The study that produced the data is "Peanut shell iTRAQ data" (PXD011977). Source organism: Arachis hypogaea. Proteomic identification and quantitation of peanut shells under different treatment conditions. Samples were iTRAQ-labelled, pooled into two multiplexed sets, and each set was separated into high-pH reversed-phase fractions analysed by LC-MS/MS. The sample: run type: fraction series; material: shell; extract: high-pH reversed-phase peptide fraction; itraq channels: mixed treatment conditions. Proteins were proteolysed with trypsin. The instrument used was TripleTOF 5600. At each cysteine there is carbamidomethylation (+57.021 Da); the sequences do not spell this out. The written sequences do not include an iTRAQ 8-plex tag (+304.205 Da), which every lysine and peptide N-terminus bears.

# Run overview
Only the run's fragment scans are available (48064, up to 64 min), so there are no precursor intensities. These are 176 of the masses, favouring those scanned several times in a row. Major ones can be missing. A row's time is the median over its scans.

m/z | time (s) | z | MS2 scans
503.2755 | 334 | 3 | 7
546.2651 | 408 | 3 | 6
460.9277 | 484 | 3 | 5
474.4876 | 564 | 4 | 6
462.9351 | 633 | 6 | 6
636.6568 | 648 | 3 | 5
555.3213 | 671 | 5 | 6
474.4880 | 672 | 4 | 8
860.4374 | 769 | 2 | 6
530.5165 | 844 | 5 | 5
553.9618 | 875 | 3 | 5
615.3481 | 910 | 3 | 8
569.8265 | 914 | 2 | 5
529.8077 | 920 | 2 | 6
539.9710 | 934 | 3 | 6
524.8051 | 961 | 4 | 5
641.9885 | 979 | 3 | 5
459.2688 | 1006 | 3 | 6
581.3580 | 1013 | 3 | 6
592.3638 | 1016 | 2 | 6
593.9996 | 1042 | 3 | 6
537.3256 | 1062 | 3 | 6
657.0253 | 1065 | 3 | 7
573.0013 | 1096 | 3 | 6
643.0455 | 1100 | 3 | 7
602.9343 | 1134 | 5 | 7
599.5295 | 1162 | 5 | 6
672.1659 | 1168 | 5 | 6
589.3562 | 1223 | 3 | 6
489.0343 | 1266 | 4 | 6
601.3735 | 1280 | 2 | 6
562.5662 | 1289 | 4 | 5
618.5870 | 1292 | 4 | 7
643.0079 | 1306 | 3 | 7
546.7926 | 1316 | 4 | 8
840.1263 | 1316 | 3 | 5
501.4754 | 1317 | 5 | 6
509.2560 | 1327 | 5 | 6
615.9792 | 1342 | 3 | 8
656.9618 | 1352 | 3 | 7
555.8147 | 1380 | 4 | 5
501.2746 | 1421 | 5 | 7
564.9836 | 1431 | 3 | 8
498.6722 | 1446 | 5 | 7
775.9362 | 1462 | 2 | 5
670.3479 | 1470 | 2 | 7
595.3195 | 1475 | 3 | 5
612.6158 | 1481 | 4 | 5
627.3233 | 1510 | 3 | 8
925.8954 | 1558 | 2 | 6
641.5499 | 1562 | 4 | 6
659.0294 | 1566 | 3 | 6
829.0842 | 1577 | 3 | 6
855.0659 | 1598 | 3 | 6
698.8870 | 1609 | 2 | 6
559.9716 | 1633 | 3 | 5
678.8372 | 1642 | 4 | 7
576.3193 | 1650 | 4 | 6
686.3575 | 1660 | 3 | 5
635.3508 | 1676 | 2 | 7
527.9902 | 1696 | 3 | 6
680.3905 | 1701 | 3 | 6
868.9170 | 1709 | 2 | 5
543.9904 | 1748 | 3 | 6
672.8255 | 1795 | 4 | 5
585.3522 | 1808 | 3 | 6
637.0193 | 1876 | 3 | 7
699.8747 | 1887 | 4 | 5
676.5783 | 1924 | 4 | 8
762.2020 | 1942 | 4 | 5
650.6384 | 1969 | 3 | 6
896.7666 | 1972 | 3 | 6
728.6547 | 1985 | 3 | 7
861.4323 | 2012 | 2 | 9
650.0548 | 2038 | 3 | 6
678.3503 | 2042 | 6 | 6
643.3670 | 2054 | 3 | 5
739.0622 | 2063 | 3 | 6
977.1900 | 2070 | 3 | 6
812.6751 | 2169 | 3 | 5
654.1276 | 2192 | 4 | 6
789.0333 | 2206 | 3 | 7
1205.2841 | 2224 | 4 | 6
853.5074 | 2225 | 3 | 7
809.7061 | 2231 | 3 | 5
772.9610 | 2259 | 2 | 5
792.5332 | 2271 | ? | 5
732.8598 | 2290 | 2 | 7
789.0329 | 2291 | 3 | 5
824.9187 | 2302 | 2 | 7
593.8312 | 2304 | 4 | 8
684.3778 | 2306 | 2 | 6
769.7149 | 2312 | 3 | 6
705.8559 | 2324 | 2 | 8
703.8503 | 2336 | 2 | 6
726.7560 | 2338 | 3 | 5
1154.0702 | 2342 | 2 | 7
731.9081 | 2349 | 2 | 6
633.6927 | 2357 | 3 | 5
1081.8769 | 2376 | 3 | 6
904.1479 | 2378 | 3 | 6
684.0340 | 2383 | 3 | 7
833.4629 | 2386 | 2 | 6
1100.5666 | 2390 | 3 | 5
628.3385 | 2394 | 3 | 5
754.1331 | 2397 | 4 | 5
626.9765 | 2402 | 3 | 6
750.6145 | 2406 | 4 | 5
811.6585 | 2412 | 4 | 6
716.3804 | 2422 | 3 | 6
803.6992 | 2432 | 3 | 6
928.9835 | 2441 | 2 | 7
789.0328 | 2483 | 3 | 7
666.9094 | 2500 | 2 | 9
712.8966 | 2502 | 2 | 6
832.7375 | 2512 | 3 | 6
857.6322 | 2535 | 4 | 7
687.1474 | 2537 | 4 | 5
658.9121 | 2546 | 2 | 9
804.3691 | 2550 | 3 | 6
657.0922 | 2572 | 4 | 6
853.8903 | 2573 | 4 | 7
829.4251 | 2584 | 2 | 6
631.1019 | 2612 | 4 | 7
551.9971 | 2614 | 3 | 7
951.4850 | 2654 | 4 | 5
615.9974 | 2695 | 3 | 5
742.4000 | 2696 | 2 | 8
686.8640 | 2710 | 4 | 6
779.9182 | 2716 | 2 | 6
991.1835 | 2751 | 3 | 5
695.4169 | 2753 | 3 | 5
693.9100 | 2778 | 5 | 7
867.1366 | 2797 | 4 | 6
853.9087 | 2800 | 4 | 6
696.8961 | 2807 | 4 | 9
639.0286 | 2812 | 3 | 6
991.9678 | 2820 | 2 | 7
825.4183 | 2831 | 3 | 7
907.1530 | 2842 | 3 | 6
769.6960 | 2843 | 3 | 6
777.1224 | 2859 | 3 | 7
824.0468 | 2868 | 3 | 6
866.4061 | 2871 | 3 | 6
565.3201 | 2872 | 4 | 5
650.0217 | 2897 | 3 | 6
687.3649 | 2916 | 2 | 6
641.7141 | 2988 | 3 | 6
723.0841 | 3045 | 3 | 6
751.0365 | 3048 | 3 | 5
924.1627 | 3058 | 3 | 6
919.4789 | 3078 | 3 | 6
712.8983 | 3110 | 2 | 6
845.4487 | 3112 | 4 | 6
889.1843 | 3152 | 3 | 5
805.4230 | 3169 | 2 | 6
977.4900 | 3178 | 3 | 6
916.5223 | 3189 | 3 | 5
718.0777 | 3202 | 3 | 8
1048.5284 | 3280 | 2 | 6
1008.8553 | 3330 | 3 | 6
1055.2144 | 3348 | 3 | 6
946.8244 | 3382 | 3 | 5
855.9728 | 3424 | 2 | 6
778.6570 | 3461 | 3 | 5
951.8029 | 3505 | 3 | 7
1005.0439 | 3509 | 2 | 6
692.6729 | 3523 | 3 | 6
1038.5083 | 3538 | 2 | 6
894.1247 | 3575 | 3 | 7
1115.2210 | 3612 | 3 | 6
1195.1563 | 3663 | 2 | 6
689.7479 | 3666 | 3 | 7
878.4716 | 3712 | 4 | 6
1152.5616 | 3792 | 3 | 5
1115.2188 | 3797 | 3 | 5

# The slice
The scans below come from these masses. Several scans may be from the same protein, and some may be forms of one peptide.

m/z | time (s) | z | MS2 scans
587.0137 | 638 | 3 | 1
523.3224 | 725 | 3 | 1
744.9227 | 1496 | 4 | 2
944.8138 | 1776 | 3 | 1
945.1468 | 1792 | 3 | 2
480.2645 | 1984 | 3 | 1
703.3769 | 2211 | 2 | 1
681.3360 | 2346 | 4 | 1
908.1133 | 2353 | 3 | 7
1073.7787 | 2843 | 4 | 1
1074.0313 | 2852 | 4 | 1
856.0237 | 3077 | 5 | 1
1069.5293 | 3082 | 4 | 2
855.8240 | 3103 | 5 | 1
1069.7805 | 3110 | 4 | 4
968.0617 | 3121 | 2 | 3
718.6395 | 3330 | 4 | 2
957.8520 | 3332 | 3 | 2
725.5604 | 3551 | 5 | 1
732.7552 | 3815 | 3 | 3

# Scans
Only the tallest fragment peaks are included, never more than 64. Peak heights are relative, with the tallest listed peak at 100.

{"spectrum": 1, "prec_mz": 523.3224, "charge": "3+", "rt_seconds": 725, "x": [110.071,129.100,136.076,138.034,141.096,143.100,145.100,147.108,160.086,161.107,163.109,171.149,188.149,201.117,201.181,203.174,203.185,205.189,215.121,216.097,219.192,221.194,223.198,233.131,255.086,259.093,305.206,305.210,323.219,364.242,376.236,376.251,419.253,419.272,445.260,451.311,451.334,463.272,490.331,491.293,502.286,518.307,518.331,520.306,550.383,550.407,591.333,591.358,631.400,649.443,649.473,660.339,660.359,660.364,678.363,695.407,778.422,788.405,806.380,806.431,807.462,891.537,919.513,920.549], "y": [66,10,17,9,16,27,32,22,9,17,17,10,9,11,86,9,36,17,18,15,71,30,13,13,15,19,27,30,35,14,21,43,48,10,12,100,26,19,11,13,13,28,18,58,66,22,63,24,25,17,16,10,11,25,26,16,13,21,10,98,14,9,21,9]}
Peptide: ASGASQLVVK
Reliability: 99%
Protein: argininosuccinate synthase (Ahy_B04g071220, A0A444ZK96)
Interpreted peaks: {"y1 +K": 451.31, "y2 +V": 550.38, "y3 +V": 649.44, "b1 +A": 376.25, "b2 +S": 463.27, "b3 +G": 520.31, "b4 +A": 591.33, "b5 +S": 678.36, "b6 +Q": 806.43, "b7 +L": 919.51, "b2-H2O": 445.26, "b3-H2O": 502.29, "b5-H2O": 660.36, "b6-H2O": 788.41, "int SGA": 216.10, "tag ion": 305.21}

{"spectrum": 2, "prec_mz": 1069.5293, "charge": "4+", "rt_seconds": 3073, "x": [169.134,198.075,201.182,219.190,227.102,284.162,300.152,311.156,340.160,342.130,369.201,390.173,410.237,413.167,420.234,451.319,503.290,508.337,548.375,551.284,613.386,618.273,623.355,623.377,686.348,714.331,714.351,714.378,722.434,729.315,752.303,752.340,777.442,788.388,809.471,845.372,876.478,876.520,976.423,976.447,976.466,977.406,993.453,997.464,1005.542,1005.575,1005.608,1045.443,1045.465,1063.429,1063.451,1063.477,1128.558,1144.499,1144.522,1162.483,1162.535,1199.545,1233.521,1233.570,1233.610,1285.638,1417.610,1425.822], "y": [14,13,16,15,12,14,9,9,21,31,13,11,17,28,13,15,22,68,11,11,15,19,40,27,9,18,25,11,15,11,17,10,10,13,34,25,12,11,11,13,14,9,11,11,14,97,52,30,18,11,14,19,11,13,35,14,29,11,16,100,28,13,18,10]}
Peptide: DMYMMSVAPEDAPNQPEYVEIGIESGLPVSVNGK
Reliability: 90%
Protein: argininosuccinate synthase (Ahy_B04g071220, A0A444ZK96)
Interpreted peaks: {"y1 +K": 451.32, "y2 +G": 508.34, "b1 +D": 420.23, "b2 +M": 551.28, "b3 +Y": 714.35, "b4 +M": 845.37, "b5 +M": 976.42, "b6 +S": 1063.45, "b7 +V": 1162.54, "b8 +A": 1233.57, "b6-H2O": 1045.44, "b7-H2O": 1144.52, "a3": 686.35, "int PVS": 284.16, "int PNQ": 340.16, "int PED": 342.13, "int APED": 413.17, "int PEYVE": 618.27, "int PNQPEY": 729.32}

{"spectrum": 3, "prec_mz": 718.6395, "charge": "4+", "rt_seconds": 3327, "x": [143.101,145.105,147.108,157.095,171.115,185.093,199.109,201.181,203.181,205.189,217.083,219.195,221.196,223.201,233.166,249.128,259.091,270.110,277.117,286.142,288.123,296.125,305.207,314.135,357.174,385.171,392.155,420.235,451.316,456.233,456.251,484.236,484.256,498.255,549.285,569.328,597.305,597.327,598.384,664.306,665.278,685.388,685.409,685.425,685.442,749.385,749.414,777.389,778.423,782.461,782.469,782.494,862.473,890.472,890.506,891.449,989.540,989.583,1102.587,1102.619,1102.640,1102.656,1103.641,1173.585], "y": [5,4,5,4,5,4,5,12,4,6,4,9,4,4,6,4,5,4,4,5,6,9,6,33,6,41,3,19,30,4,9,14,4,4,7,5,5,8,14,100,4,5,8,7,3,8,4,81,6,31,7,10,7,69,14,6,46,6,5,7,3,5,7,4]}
Peptide: DEDLLVLPTDAVLFEDPSFK
Reliability: 99%
Protein: L-ascorbate peroxidase (Ahy_A07g033732, A0A445CA13)
Interpreted peaks: {"y1 +K": 451.32, "y2 +F": 598.38, "y4 +PS": 782.47, "b1 +D": 420.24, "b2 +E": 549.29, "b3 +D": 664.31, "b4 +L": 777.39, "b5 +L": 890.47, "b6 +V": 989.54, "a5": 862.47, "int PS-CO": 157.10, "int PS": 185.09, "int PT": 199.11, "int TD": 217.08, "int FE": 277.12, "int PTD-H2O": 296.13, "int PTD": 314.14, "int PTDA": 385.17, "int PTDAV": 484.24}

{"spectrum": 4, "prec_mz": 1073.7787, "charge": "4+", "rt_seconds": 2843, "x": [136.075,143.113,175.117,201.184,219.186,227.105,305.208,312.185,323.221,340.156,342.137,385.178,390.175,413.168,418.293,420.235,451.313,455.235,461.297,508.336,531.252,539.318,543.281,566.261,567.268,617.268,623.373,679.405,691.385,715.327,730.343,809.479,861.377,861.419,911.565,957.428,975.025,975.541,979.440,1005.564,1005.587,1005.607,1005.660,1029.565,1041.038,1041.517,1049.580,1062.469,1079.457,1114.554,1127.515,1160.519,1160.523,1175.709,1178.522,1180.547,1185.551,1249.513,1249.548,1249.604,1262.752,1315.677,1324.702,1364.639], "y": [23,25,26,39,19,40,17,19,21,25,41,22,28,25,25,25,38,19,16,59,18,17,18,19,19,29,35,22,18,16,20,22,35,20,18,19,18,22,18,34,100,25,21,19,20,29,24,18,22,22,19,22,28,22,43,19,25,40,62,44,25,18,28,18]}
Compared with scan 2, this peptide measures about 17.00 Da heavier. Shared peaks include that scan's b1, y1 and y2.
Peptide: DM(+15.99)YMMSVAPEDAPNQPEYVEIGIESGLPVSVN(+0.98)GK
Reliability: 85%
Protein: argininosuccinate synthase (Ahy_B04g071220, A0A444ZK96)
Interpreted peaks: {"y1 +K": 451.31, "y2 +G": 508.34, "y3 +N(+0.98)": 623.37, "y3^2+": 312.19, "y5 +SV": 809.48, "y7 +PV": 1005.59, "y9 +GL": 1175.71, "b1 +D": 420.24, "b2 +M(+15.99)": 567.27, "b3 +Y": 730.34, "b4 +M": 861.38, "b6 +MS": 1079.46, "b7 +V": 1178.52, "b8 +A": 1249.55, "b7-H2O": 1160.52, "b8-CH4SO": 1185.55, "int APED": 413.17, "immonium Y": 136.08}

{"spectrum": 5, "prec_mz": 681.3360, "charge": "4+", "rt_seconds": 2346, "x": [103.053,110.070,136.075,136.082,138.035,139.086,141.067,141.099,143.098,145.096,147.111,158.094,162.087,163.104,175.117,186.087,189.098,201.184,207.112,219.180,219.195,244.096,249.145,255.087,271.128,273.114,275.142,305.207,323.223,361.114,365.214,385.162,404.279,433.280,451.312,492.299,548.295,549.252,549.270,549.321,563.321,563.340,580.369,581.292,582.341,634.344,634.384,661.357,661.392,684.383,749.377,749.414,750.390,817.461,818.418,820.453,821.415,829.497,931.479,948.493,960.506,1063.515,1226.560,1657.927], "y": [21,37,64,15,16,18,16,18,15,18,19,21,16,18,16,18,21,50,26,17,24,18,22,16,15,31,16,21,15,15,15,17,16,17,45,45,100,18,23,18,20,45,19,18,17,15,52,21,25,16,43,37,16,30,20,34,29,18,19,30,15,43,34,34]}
Peptide: QDISSFESGQIYDQADAAGFIR
Reliability: 90%
Protein: argininosuccinate synthase (Ahy_B04g071220, A0A444ZK96)
Interpreted peaks: {"y1 +R": 175.12, "y4 +GFI": 492.30, "y5 +A": 563.32, "y9": 948.49, "y10 +D": 1063.52, "y11 +Y": 1226.56, "b2 +QD": 548.30, "b3 +I": 661.39, "y1-NH3": 158.09, "y9-NH3": 931.48, "b5-NH3": 818.42, "immonium Y": 136.08}

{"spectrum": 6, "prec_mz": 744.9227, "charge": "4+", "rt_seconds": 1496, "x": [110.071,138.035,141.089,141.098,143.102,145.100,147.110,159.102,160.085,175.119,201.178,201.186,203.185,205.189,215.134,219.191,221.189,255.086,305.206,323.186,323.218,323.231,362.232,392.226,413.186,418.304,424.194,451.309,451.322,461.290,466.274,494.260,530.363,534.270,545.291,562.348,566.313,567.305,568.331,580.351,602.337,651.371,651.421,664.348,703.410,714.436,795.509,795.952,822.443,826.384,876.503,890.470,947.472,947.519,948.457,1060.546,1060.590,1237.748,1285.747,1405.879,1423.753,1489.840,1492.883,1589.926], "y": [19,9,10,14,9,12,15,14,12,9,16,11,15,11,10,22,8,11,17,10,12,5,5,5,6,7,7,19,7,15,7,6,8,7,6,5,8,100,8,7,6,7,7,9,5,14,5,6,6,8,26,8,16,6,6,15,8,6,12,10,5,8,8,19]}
Peptide: FDPPEGIVLDPSPKPQAEK
Reliability: 99%
Protein: L-ascorbate peroxidase (Ahy_A07g033732, A0A445CA13)
Interpreted peaks: {"y1 +K": 451.32, "y2 +E": 580.35, "y5 +PQA": 876.50, "y7 +PK": 1405.88, "y8 +S": 1492.88, "y9 +P": 1589.93, "b2 +FD": 567.31, "b3 +P": 664.35, "b5 +PE": 890.47, "b6 +G": 947.47, "b7 +I": 1060.55, "y2-H2O": 562.35, "int PPEGI": 494.26, "int PSPK": 714.44}

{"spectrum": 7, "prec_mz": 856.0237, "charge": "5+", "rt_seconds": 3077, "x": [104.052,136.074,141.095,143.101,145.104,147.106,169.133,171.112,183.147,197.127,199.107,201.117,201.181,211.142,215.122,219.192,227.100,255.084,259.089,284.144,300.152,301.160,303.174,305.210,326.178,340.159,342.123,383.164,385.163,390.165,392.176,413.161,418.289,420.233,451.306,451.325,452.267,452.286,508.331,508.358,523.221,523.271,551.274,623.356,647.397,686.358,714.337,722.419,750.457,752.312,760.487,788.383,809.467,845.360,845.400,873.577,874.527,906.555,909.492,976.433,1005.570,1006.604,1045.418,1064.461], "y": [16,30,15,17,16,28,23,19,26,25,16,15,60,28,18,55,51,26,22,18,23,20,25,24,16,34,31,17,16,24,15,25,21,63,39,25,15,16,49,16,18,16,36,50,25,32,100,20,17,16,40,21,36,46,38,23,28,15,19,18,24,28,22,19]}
Against scan 2, the neutral mass is about 0.99 Da heavier. Recurring here: scan 2's b1, b2, b3, b5, y1 and y2.
Peptide: DMYMMSVAPEDAPNQPEYVEIGIESGLPVSVN(+0.98)GK
Reliability: 90%
Protein: argininosuccinate synthase (Ahy_B04g071220, A0A444ZK96)
Interpreted peaks: {"y1 +K": 451.33, "y2 +G": 508.33, "y3 +N(+0.98)": 623.36, "y4 +V": 722.42, "y5 +S": 809.47, "y7 +PV": 1005.57, "b1 +D": 420.23, "b2 +M": 551.27, "b3 +Y": 714.34, "b4 +M": 845.40, "b5 +M": 976.43, "b6-H2O": 1045.42, "a2": 523.27, "a3": 686.36, "int EIG": 300.15, "int PNQ": 340.16, "int PED": 342.12, "int PEY": 390.17, "int EYV": 392.18, "int APED": 413.16, "immonium M": 104.05, "immonium Y": 136.07, "tag ion": 305.21}

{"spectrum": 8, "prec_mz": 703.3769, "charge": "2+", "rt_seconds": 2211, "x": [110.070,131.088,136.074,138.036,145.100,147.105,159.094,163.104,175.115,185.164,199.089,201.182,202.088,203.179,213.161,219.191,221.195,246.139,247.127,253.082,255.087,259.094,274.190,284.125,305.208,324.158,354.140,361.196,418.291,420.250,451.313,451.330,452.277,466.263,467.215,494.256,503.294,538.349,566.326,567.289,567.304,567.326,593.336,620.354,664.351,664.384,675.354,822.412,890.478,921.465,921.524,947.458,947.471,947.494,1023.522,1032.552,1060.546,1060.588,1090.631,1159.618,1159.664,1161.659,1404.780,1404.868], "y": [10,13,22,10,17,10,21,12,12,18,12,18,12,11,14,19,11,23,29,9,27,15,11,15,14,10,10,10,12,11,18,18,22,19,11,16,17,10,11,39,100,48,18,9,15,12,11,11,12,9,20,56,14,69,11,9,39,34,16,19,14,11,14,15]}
Relative to scan 6, this peptide measures about 1570.92 Da lighter. Recurring here: scan 6's b2, b3, b6 and b7.
Peptide: FDPPEGIVLD
Reliability: 99%
Protein: L-ascorbate peroxidase (Ahy_A07g033732, A0A445CA13)
Interpreted peaks: {"y2 +LD": 247.13, "b1 +F": 452.28, "b2 +D": 567.30, "b3 +P": 664.35, "b6 +PEG": 947.47, "b7 +I": 1060.55, "b8 +V": 1159.62, "a7": 1032.55, "tag ion": 305.21}

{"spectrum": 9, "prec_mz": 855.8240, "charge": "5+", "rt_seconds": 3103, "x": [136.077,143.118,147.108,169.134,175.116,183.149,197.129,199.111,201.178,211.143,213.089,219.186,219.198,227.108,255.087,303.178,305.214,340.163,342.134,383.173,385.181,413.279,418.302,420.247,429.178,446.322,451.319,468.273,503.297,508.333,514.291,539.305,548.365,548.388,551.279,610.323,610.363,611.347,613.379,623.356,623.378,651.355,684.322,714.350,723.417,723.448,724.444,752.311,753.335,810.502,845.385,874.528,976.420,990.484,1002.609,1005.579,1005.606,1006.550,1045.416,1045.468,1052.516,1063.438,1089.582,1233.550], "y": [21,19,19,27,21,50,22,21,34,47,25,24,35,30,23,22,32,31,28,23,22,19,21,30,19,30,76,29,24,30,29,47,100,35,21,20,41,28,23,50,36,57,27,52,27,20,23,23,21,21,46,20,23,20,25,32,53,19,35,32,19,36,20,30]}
The same neutral mass as scan 2, at another charge. Recurring here: that scan's b2, b3, b4, b5, b6, b8, y1 and y2.
Peptide: DMYMMSVAPEDAPNQPEYVEIGIESGLPVSVNGK
Reliability: 90%
Protein: argininosuccinate synthase (Ahy_B04g071220, A0A444ZK96)
Interpreted peaks: {"y1 +K": 451.32, "y2 +G": 508.33, "b1 +D": 420.25, "b2 +M": 551.28, "b3 +Y": 714.35, "b4 +M": 845.39, "b5 +M": 976.42, "b6 +S": 1063.44, "b8 +VA": 1233.55, "y3-NH3^2+": 303.18, "immonium Y": 136.08, "tag ion": 305.21}

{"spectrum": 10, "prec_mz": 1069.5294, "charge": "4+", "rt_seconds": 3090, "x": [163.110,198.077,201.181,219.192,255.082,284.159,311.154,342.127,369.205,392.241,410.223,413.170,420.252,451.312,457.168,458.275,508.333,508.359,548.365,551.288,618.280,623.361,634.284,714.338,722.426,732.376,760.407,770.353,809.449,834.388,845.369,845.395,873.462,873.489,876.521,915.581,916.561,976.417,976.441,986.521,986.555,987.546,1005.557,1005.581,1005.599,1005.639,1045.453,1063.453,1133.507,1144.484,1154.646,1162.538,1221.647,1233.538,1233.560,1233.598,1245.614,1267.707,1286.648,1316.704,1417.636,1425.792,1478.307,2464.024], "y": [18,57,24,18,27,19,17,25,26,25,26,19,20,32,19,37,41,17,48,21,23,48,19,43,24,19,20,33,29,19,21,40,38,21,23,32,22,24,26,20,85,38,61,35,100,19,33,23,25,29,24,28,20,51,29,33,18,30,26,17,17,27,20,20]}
Same precursor as scan 2 and at about the same time. Shared peaks include that scan's b2, b3, b5, b6, b7, b8, y1 and y2.
Peptide: DMYMMSVAPEDAPNQPEYVEIGIESGLPVSVNGK
Reliability: 90%
Protein: argininosuccinate synthase (Ahy_B04g071220, A0A444ZK96)
Interpreted peaks: {"y1 +K": 451.31, "y2 +G": 508.33, "b2 +DM": 551.29, "b3 +Y": 714.34, "b4 +M": 845.40, "b5 +M": 976.42, "b6 +S": 1063.45, "b7 +V": 1162.54, "b8 +A": 1233.56, "b6-H2O": 1045.45, "a1": 392.24}

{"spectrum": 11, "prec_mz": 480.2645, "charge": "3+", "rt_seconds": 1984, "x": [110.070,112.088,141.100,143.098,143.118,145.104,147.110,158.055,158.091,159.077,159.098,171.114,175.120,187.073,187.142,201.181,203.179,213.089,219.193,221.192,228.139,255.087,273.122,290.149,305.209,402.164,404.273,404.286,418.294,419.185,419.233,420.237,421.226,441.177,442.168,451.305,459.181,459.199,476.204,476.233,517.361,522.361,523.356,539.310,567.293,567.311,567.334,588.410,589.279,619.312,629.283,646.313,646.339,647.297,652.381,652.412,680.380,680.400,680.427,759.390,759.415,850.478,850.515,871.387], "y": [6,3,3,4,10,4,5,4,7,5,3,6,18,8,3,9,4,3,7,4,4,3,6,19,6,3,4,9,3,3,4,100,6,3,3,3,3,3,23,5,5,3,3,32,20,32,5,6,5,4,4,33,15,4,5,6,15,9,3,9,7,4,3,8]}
Peptide: DFLLGIGEDR
Reliability: 99%
Protein: Tubulin--tyrosine ligase-like protein 12 SET-like domain-containing protein (Ahy_A03g013834, A0A445DWA4)
Interpreted peaks: {"y1 +R": 175.12, "y2 +D": 290.15, "y3 +E": 419.19, "y4 +G": 476.20, "y6 +GI": 646.31, "y7 +L": 759.39, "b1 +D": 420.24, "b2 +F": 567.31, "b3 +L": 680.40, "y1-NH3": 158.09, "y2-NH3": 273.12, "y3-NH3": 402.16, "y4-NH3": 459.18, "y6-NH3": 629.28, "a2": 539.31, "int LG-CO": 143.12, "int LG": 171.11, "immonium R-NH3": 112.09, "tag ion": 305.21}

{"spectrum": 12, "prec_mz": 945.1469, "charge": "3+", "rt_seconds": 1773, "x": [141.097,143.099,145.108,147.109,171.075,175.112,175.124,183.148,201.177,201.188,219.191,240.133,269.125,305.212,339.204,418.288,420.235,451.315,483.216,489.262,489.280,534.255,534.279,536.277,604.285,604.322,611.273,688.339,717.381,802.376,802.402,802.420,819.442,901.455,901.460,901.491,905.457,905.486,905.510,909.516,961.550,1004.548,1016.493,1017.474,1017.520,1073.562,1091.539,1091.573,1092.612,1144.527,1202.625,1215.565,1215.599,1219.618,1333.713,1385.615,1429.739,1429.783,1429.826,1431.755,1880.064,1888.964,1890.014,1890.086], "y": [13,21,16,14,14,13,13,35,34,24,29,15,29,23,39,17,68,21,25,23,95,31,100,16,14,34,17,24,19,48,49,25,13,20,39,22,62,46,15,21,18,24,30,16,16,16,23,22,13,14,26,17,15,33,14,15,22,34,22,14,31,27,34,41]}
Peptide: DNPGNVDQASTPLQSVSTLDLSNR selected as M+1
Reliability: 99%
Protein: Tubulin--tyrosine ligase-like protein 12 SET-like domain-containing protein (Ahy_A03g013834, A0A445DWA4)
Interpreted peaks: {"y4": 489.28, "y6 +LD": 717.38, "y8 +ST": 905.46, "y9 +V": 1004.55, "y10 +S": 1091.57, "y11 +Q": 1219.62, "y13 +PL": 1429.78, "b1 +D": 420.24, "b2 +N": 534.28, "b5 +PGN": 802.40, "b6 +V": 901.46, "b7 +D": 1016.49, "b9 +QA": 1215.60, "y10-H2O": 1073.56, "y11-NH3": 1202.63, "int NPG": 269.13, "int PLQ": 339.20, "int PGNVD": 483.22, "int PGNVDQ": 611.27, "tag ion": 305.21}

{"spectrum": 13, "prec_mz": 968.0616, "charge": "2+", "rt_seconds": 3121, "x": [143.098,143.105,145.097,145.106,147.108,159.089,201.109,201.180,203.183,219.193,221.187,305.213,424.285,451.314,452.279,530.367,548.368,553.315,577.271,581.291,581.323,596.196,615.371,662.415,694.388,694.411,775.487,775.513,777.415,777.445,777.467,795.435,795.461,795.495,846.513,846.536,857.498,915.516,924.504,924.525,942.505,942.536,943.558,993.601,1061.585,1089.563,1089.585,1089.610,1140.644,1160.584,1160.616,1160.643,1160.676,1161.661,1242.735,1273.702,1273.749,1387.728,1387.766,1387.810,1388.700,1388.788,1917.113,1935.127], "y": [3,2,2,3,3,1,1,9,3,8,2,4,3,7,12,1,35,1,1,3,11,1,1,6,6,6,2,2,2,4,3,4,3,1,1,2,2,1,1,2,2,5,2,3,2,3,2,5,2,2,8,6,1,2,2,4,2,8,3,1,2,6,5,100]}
Peptide: FELTFFALNPK
Reliability: 99%
Protein: argininosuccinate synthase (Ahy_B04g071220, A0A444ZK96)
Interpreted peaks: {"y1 +K": 451.31, "y2 +P": 548.37, "y3 +N": 662.42, "y4 +L": 775.49, "y5 +A": 846.54, "y6 +F": 993.60, "b1 +F": 452.28, "b2 +E": 581.32, "b3 +L": 694.41, "b4 +T": 795.46, "b5 +F": 942.54, "b6 +F": 1089.59, "b7 +A": 1160.62, "b8 +L": 1273.70, "b9 +N": 1387.77, "b4-H2O": 777.45, "b5-H2O": 924.50, "a1": 424.29, "prec": 1935.13, "tag ion": 305.21}

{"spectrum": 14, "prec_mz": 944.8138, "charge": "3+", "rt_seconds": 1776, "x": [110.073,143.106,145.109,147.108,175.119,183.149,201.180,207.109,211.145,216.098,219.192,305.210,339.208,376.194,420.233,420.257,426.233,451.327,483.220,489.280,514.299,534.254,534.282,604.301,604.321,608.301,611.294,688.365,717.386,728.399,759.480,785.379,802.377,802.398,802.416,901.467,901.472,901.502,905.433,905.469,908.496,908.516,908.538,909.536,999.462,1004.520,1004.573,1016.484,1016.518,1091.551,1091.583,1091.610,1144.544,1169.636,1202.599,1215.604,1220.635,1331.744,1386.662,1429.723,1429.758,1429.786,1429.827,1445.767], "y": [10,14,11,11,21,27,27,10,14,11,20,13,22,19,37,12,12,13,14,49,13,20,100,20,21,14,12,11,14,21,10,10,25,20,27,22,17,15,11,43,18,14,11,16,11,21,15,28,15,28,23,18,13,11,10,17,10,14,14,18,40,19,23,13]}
Peptide: DNPGNVDQASTPLQSVSTLDLSNR
Reliability: 99%
Protein: Tubulin--tyrosine ligase-like protein 12 SET-like domain-containing protein (Ahy_A03g013834, A0A445DWA4)
Interpreted peaks: {"y1 +R": 175.12, "y3 +SN": 376.19, "y4 +L": 489.28, "y5 +D": 604.30, "y6 +L": 717.39, "y8 +ST": 905.47, "y9 +V": 1004.52, "y10 +S": 1091.58, "y13 +PLQ": 1429.76, "b1 +D": 420.23, "b2 +N": 534.28, "b4 +PG": 688.37, "b5 +N": 802.40, "b6 +V": 901.47, "b7 +D": 1016.48, "b8 +Q": 1144.54, "b9 +A": 1215.60, "y11-NH3": 1202.60, "b5-NH3": 785.38, "b7-NH3": 999.46, "b11-NH3": 1386.66, "int PL-CO": 183.15, "int PL": 211.15, "int QS": 216.10, "int PLQS": 426.23, "int PGNVD": 483.22, "tag ion": 305.21}

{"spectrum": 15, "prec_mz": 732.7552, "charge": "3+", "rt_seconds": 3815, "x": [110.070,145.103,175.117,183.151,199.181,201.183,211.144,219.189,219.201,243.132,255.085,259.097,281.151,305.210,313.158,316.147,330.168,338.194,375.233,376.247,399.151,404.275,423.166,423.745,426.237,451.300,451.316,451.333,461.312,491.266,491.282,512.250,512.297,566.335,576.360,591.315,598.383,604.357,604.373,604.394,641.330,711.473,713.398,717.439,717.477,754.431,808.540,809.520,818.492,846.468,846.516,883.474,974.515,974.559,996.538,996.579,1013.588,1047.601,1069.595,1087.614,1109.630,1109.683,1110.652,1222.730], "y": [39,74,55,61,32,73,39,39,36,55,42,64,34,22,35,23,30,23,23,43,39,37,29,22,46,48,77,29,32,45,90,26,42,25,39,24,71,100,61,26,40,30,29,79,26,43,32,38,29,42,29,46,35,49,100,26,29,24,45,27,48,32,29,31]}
Peptide: ADILEQLILELEHSIR
Reliability: 99%
Protein: N-alpha-acetyltransferase (Ahy_B09g094773, A0A444XCT0)
Interpreted peaks: {"y1 +R": 175.12, "y3 +SI": 375.23, "y4 +H": 512.30, "y5 +E": 641.33, "y6 +L": 754.43, "y7 +E": 883.47, "y8 +L": 996.54, "y9 +I": 1109.63, "y10 +L": 1222.73, "b1 +A": 376.25, "b2 +D": 491.28, "b3 +I": 604.36, "b4 +L": 717.44, "b6 +EQ": 974.56, "b7 +L": 1087.61, "a3": 576.36, "immonium H": 110.07, "tag ion": 305.21}

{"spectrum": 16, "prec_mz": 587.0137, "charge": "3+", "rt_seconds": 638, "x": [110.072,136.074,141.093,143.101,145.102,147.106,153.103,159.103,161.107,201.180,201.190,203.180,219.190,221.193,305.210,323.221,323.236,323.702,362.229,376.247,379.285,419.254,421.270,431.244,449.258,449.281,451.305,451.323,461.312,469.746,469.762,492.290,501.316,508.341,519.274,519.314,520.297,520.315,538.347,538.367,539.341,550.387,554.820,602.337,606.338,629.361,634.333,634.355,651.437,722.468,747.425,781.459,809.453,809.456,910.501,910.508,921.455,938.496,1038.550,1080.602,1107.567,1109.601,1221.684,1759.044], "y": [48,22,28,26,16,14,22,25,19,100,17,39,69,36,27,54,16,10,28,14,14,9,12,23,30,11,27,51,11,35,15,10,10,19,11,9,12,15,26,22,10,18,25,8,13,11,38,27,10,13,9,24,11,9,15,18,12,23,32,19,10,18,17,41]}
Peptide: RGQYEVALSK
Reliability: 99%
Protein: N-alpha-acetyltransferase (Ahy_B09g094773, A0A444XCT0)
Interpreted peaks: {"y1 +K": 451.32, "y2 +S": 538.35, "y3 +L": 651.44, "y4 +A": 722.47, "b1 +R": 461.31, "b3^2+ +GQ": 323.70, "b4 +Y": 809.46, "b5 +E": 938.50, "b5^2+": 469.75, "b8 +VAL": 1221.68, "b3-NH3": 629.36, "b8-H2O^2+": 602.34, "a4": 781.46, "a5": 910.50, "immonium Y": 136.07, "tag ion": 305.21}

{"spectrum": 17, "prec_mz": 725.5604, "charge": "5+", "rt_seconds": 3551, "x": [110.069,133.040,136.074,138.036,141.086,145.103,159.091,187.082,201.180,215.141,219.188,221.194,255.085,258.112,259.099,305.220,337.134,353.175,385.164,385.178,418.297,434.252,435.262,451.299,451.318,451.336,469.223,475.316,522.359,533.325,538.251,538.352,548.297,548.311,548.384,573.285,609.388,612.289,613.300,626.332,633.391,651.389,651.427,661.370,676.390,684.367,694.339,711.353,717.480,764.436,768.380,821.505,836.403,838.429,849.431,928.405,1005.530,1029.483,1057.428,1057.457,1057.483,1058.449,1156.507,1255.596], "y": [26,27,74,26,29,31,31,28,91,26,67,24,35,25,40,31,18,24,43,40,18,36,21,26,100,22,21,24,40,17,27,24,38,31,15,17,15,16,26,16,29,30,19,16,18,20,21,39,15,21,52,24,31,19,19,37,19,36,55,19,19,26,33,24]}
Peptide: ENYGCEVVCFTADVGQGLQELEGLEAK
Reliability: 90%
Protein: argininosuccinate synthase (Ahy_B04g071220, A0A444ZK96)
Interpreted peaks: {"y1 +K": 451.32, "y2 +A": 522.36, "y3 +E": 651.39, "y5 +GL": 821.51, "b1 +E": 434.25, "b2 +N": 548.30, "b3 +Y": 711.35, "b4 +G": 768.38, "b5 +C": 928.41, "b6 +E": 1057.46, "b7 +V": 1156.51, "b8 +V": 1255.60, "y3-H2O": 633.39, "b3-NH3": 694.34, "immonium Y": 136.07}

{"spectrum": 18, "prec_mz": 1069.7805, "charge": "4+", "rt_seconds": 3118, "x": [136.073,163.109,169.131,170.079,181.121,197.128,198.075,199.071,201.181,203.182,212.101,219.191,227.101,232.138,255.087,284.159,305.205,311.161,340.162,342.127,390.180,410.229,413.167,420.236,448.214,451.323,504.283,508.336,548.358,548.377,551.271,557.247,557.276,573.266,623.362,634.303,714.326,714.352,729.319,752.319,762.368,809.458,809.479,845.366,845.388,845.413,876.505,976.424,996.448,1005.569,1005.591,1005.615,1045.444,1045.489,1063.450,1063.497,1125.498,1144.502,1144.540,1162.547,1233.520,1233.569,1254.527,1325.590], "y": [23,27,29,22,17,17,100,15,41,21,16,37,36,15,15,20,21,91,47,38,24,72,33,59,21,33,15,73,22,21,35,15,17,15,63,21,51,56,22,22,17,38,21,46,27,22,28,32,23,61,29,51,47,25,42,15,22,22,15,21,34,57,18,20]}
The same neutral mass as scan 7, at another charge. Recurring here: scan 7's b3, b4, b5, y1, y2, y3, y5 and y7.
Peptide: DMYMMSVAPEDAPNQPEYVEIGIESGLPVSVN(+0.98)GK
Reliability: 90%
Protein: argininosuccinate synthase (Ahy_B04g071220, A0A444ZK96)
Interpreted peaks: {"y1 +K": 451.32, "y2 +G": 508.34, "y3 +N(+0.98)": 623.36, "y5 +SV": 809.46, "y7 +PV": 1005.59, "b1 +D": 420.24, "b2 +M": 551.27, "b3 +Y": 714.35, "b4 +M": 845.39, "b5 +M": 976.42, "b6 +S": 1063.45, "b7 +V": 1162.55, "b8 +A": 1233.57, "b6-H2O": 1045.44, "b7-H2O": 1144.50, "int PVS": 284.16, "int PNQ": 340.16, "int PED": 342.13, "int APED": 413.17, "int PNQPEY": 729.32, "immonium Y": 136.07}

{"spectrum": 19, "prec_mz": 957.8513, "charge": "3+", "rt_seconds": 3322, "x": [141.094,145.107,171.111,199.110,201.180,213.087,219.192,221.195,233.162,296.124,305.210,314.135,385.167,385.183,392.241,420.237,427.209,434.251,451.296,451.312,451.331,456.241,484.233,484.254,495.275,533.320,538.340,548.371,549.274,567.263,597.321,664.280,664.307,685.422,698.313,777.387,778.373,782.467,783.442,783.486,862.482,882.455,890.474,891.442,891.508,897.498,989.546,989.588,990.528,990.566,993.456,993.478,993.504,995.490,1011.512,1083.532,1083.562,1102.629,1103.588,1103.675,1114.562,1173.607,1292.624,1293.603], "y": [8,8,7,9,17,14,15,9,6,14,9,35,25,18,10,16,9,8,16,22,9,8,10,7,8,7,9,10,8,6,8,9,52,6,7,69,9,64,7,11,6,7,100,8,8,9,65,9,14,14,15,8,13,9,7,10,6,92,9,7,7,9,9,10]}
Same neutral mass as scan 3, at another charge and at about the same time. Recurring here: that scan's b1, b2, b3, b4, b5, b6, y1 and y4.
Peptide: DEDLLVLPTDAVLFEDPSFK
Reliability: 99%
Protein: L-ascorbate peroxidase (Ahy_A07g033732, A0A445CA13)
Interpreted peaks: {"y1 +K": 451.31, "y3 +SF": 685.42, "y4 +P": 782.47, "y5 +D": 897.50, "y7 +FE": 1173.61, "b1 +D": 420.24, "b2 +E": 549.27, "b3 +D": 664.31, "b4 +L": 777.39, "b5 +L": 890.47, "b6 +V": 989.55, "b7 +L": 1102.63, "a1": 392.24, "a5": 862.48, "int AV": 171.11, "int DP": 213.09, "int PTD-H2O": 296.12, "int PTD": 314.14, "int PTDAVL": 597.32, "tag ion": 305.21}

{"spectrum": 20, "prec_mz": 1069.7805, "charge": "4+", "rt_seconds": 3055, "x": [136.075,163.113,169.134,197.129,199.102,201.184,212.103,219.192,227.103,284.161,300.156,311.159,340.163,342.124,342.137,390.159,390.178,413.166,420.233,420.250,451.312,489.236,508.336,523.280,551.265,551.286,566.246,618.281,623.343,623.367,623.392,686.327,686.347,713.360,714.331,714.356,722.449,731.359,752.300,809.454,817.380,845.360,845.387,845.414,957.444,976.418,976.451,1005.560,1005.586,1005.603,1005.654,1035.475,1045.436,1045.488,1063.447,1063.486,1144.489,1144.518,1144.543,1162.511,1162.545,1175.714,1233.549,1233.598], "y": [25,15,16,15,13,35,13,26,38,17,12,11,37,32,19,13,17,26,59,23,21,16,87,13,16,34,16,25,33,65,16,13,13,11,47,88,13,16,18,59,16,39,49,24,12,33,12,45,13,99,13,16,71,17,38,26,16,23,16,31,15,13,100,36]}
The same precursor as scan 18. Shared peaks include scan 18's b5, b6, b8, y1, y2, y3, y5 and y7.
Peptide: DMYMMSVAPEDAPNQPEYVEIGIESGLPVSVN(+0.98)GK
Reliability: 90%
Protein: argininosuccinate synthase (Ahy_B04g071220, A0A444ZK96)
Interpreted peaks: {"y1 +K": 451.31, "y2 +G": 508.34, "y3 +N(+0.98)": 623.37, "y4 +V": 722.45, "y5 +S": 809.45, "y7 +PV": 1005.59, "y9 +GL": 1175.71, "b1 +D": 420.23, "b2 +M": 551.29, "b3 +Y": 714.33, "b4 +M": 845.39, "b5 +M": 976.42, "b6 +S": 1063.45, "b7 +V": 1162.51, "b8 +A": 1233.55, "y10-NH3^2+": 623.34, "b6-H2O": 1045.44, "b7-H2O": 1144.52, "a2": 523.28, "a3": 686.35, "a4": 817.38, "int PV-CO": 169.13, "int PV": 197.13, "int PN": 212.10, "int PE": 227.10, "int APED": 413.17, "int PEYVEI": 731.36, "immonium Y": 136.08}

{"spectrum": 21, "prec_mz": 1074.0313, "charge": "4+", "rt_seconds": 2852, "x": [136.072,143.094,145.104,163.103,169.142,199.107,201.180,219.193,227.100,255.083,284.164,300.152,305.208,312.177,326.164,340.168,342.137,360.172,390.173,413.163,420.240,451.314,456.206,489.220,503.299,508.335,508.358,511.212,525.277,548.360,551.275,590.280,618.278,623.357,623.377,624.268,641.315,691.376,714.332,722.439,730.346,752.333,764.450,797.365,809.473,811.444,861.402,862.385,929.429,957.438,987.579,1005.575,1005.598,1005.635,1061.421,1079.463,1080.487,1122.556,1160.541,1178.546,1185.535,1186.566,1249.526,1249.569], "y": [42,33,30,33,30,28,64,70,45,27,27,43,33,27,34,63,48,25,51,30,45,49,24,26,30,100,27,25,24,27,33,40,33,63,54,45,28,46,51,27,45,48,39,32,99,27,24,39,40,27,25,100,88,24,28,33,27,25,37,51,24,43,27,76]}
Peptide: DMYM(+15.99)MSVAPEDAPNQPEYVEIGIESGLPVSVN(+0.98)GK selected as M+1
Reliability: 75%
Alternatives: DMYM(+15.99)MSVAPEDAPN(+0.98)QPEYVEIGIESGLPVSVN(+0.98)GK [5%]
Either deamidation, or the instrument picked a heavier isotope.
Protein: argininosuccinate synthase (Ahy_B04g071220, A0A444ZK96), if the peptide is right
Interpreted peaks for the leading candidate: {"y1 +K": 451.31, "y2 +G": 508.34, "y3 +N(+0.98)": 623.36, "y4 +V": 722.44, "y5 +S": 809.47, "y7 +PV": 1005.60, "y7^2+": 503.30, "b1 +D": 420.24, "b2 +M": 551.28, "b3 +Y": 714.33, "b6 +M(+15.99)MS": 1079.46, "b8 +VA": 1249.57, "y7-H2O": 987.58, "b6-H2O": 1061.42, "int PEYVE": 618.28, "int PEDAPN": 624.27}

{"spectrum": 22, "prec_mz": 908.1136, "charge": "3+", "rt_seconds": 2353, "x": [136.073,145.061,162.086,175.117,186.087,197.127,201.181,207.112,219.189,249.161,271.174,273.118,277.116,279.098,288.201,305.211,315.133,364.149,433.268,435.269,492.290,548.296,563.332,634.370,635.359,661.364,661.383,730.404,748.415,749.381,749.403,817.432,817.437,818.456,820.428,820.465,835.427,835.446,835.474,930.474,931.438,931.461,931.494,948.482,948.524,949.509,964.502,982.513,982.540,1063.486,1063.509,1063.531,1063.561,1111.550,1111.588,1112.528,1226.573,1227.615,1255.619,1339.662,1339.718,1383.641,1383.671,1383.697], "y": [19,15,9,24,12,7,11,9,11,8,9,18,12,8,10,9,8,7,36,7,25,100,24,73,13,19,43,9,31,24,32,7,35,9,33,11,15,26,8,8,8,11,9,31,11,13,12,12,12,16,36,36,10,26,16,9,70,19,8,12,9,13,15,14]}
The same neutral mass as scan 5, in a different charge state and at about the same time. Shared peaks include that scan's b2, b3, y1, y4, y5, y9, y10 and y11.
Peptide: QDISSFESGQIYDQADAAGFIR
Reliability: 99%
Protein: argininosuccinate synthase (Ahy_B04g071220, A0A444ZK96)
Interpreted peaks: {"y1 +R": 175.12, "y2 +I": 288.20, "y3 +F": 435.27, "y4 +G": 492.29, "y5 +A": 563.33, "y6 +A": 634.37, "y7 +D": 749.40, "y8 +A": 820.43, "y9 +Q": 948.48, "y10 +D": 1063.51, "y11 +Y": 1226.57, "y12 +I": 1339.66, "b1 +Q": 433.27, "b2 +D": 548.30, "b3 +I": 661.38, "b4 +S": 748.42, "b5 +S": 835.45, "b6 +F": 982.51, "b7 +E": 1111.55, "b9 +SG": 1255.62, "b10 +Q": 1383.67, "y2-NH3": 271.17, "y9-H2O": 930.47, "y9-NH3": 931.46, "b4-H2O": 730.40, "b5-H2O": 817.44, "b6-H2O": 964.50, "a9": 1227.62, "int SG": 145.06, "int GQ": 186.09, "int SGQ": 273.12, "int FE": 277.12, "int YD": 279.10, "int SFE": 364.15, "immonium Y": 136.07, "tag ion": 305.21}

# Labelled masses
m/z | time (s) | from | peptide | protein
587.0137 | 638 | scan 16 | RGQYEVALSK | N-alpha-acetyltransferase (A0A444XCT0)
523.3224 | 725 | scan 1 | ASGASQLVVK | argininosuccinate synthase (A0A444ZK96)
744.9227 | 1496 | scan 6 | FDPPEGIVLDPSPKPQAEK | L-ascorbate peroxidase (A0A445CA13)
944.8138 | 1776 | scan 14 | DNPGNVDQASTPLQSVSTLDLSNR | Tubulin--tyrosine ligase-like protein 12 SET-like domain-containing protein (A0A445DWA4)
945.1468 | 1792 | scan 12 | DNPGNVDQASTPLQSVSTLDLSNR selected as M+1 | Tubulin--tyrosine ligase-like protein 12 SET-like domain-containing protein (A0A445DWA4)
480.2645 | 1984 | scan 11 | DFLLGIGEDR | Tubulin--tyrosine ligase-like protein 12 SET-like domain-containing protein (A0A445DWA4)
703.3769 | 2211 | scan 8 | FDPPEGIVLD | L-ascorbate peroxidase (A0A445CA13)
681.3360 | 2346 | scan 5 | QDISSFESGQIYDQADAAGFIR | argininosuccinate synthase (A0A444ZK96)
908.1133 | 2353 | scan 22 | QDISSFESGQIYDQADAAGFIR | argininosuccinate synthase (A0A444ZK96)
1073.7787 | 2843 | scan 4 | DM(+15.99)YMMSVAPEDAPNQPEYVEIGIESGLPVSVN(+0.98)GK | argininosuccinate synthase (A0A444ZK96)
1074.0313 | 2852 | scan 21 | DMYM(+15.99)MSVAPEDAPNQPEYVEIGIESGLPVSVN(+0.98)GK selected as M+1 (uncertain) | argininosuccinate synthase (A0A444ZK96), if the peptide is right
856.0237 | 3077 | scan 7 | DMYMMSVAPEDAPNQPEYVEIGIESGLPVSVN(+0.98)GK | argininosuccinate synthase (A0A444ZK96)
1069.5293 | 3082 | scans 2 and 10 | DMYMMSVAPEDAPNQPEYVEIGIESGLPVSVNGK | argininosuccinate synthase (A0A444ZK96)
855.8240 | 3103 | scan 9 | DMYMMSVAPEDAPNQPEYVEIGIESGLPVSVNGK | argininosuccinate synthase (A0A444ZK96)
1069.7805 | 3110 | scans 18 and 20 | DMYMMSVAPEDAPNQPEYVEIGIESGLPVSVN(+0.98)GK | argininosuccinate synthase (A0A444ZK96)
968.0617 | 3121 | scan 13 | FELTFFALNPK | argininosuccinate synthase (A0A444ZK96)
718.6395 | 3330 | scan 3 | DEDLLVLPTDAVLFEDPSFK | L-ascorbate peroxidase (A0A445CA13)
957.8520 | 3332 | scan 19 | DEDLLVLPTDAVLFEDPSFK | L-ascorbate peroxidase (A0A445CA13)
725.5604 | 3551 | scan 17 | ENYGCEVVCFTADVGQGLQELEGLEAK | argininosuccinate synthase (A0A444ZK96)
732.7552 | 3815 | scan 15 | ADILEQLILELEHSIR | N-alpha-acetyltransferase (A0A444XCT0)

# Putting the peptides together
- Scans 1, 2, 4, 5, 7, 9, 10, 13, 17, 18, 20 and 22: 5 peptides of argininosuccinate synthase (Ahy_B04g071220, A0A444ZK96). These scans cover residues 106-132, 135-144, 214-224, 287-320 and 449-470 of its 486 residues. Scan 21 may belong here too.
- Scans 3, 6, 8 and 19: 3 peptides of L-ascorbate peroxidase (Ahy_A07g033732, A0A445CA13). These scans cover residues 316-335 and 366-384 of its 457 residues.
- Scans 11, 12 and 14: 2 peptides of Tubulin--tyrosine ligase-like protein 12 SET-like domain-containing protein (Ahy_A03g013834, A0A445DWA4). These scans cover residues 278-301 and 492-501 of its 887 residues.
- Scans 15 and 16: 2 peptides of N-alpha-acetyltransferase (Ahy_B09g094773, A0A444XCT0). These scans cover residues 347-362 and 393-402 of its 901 residues.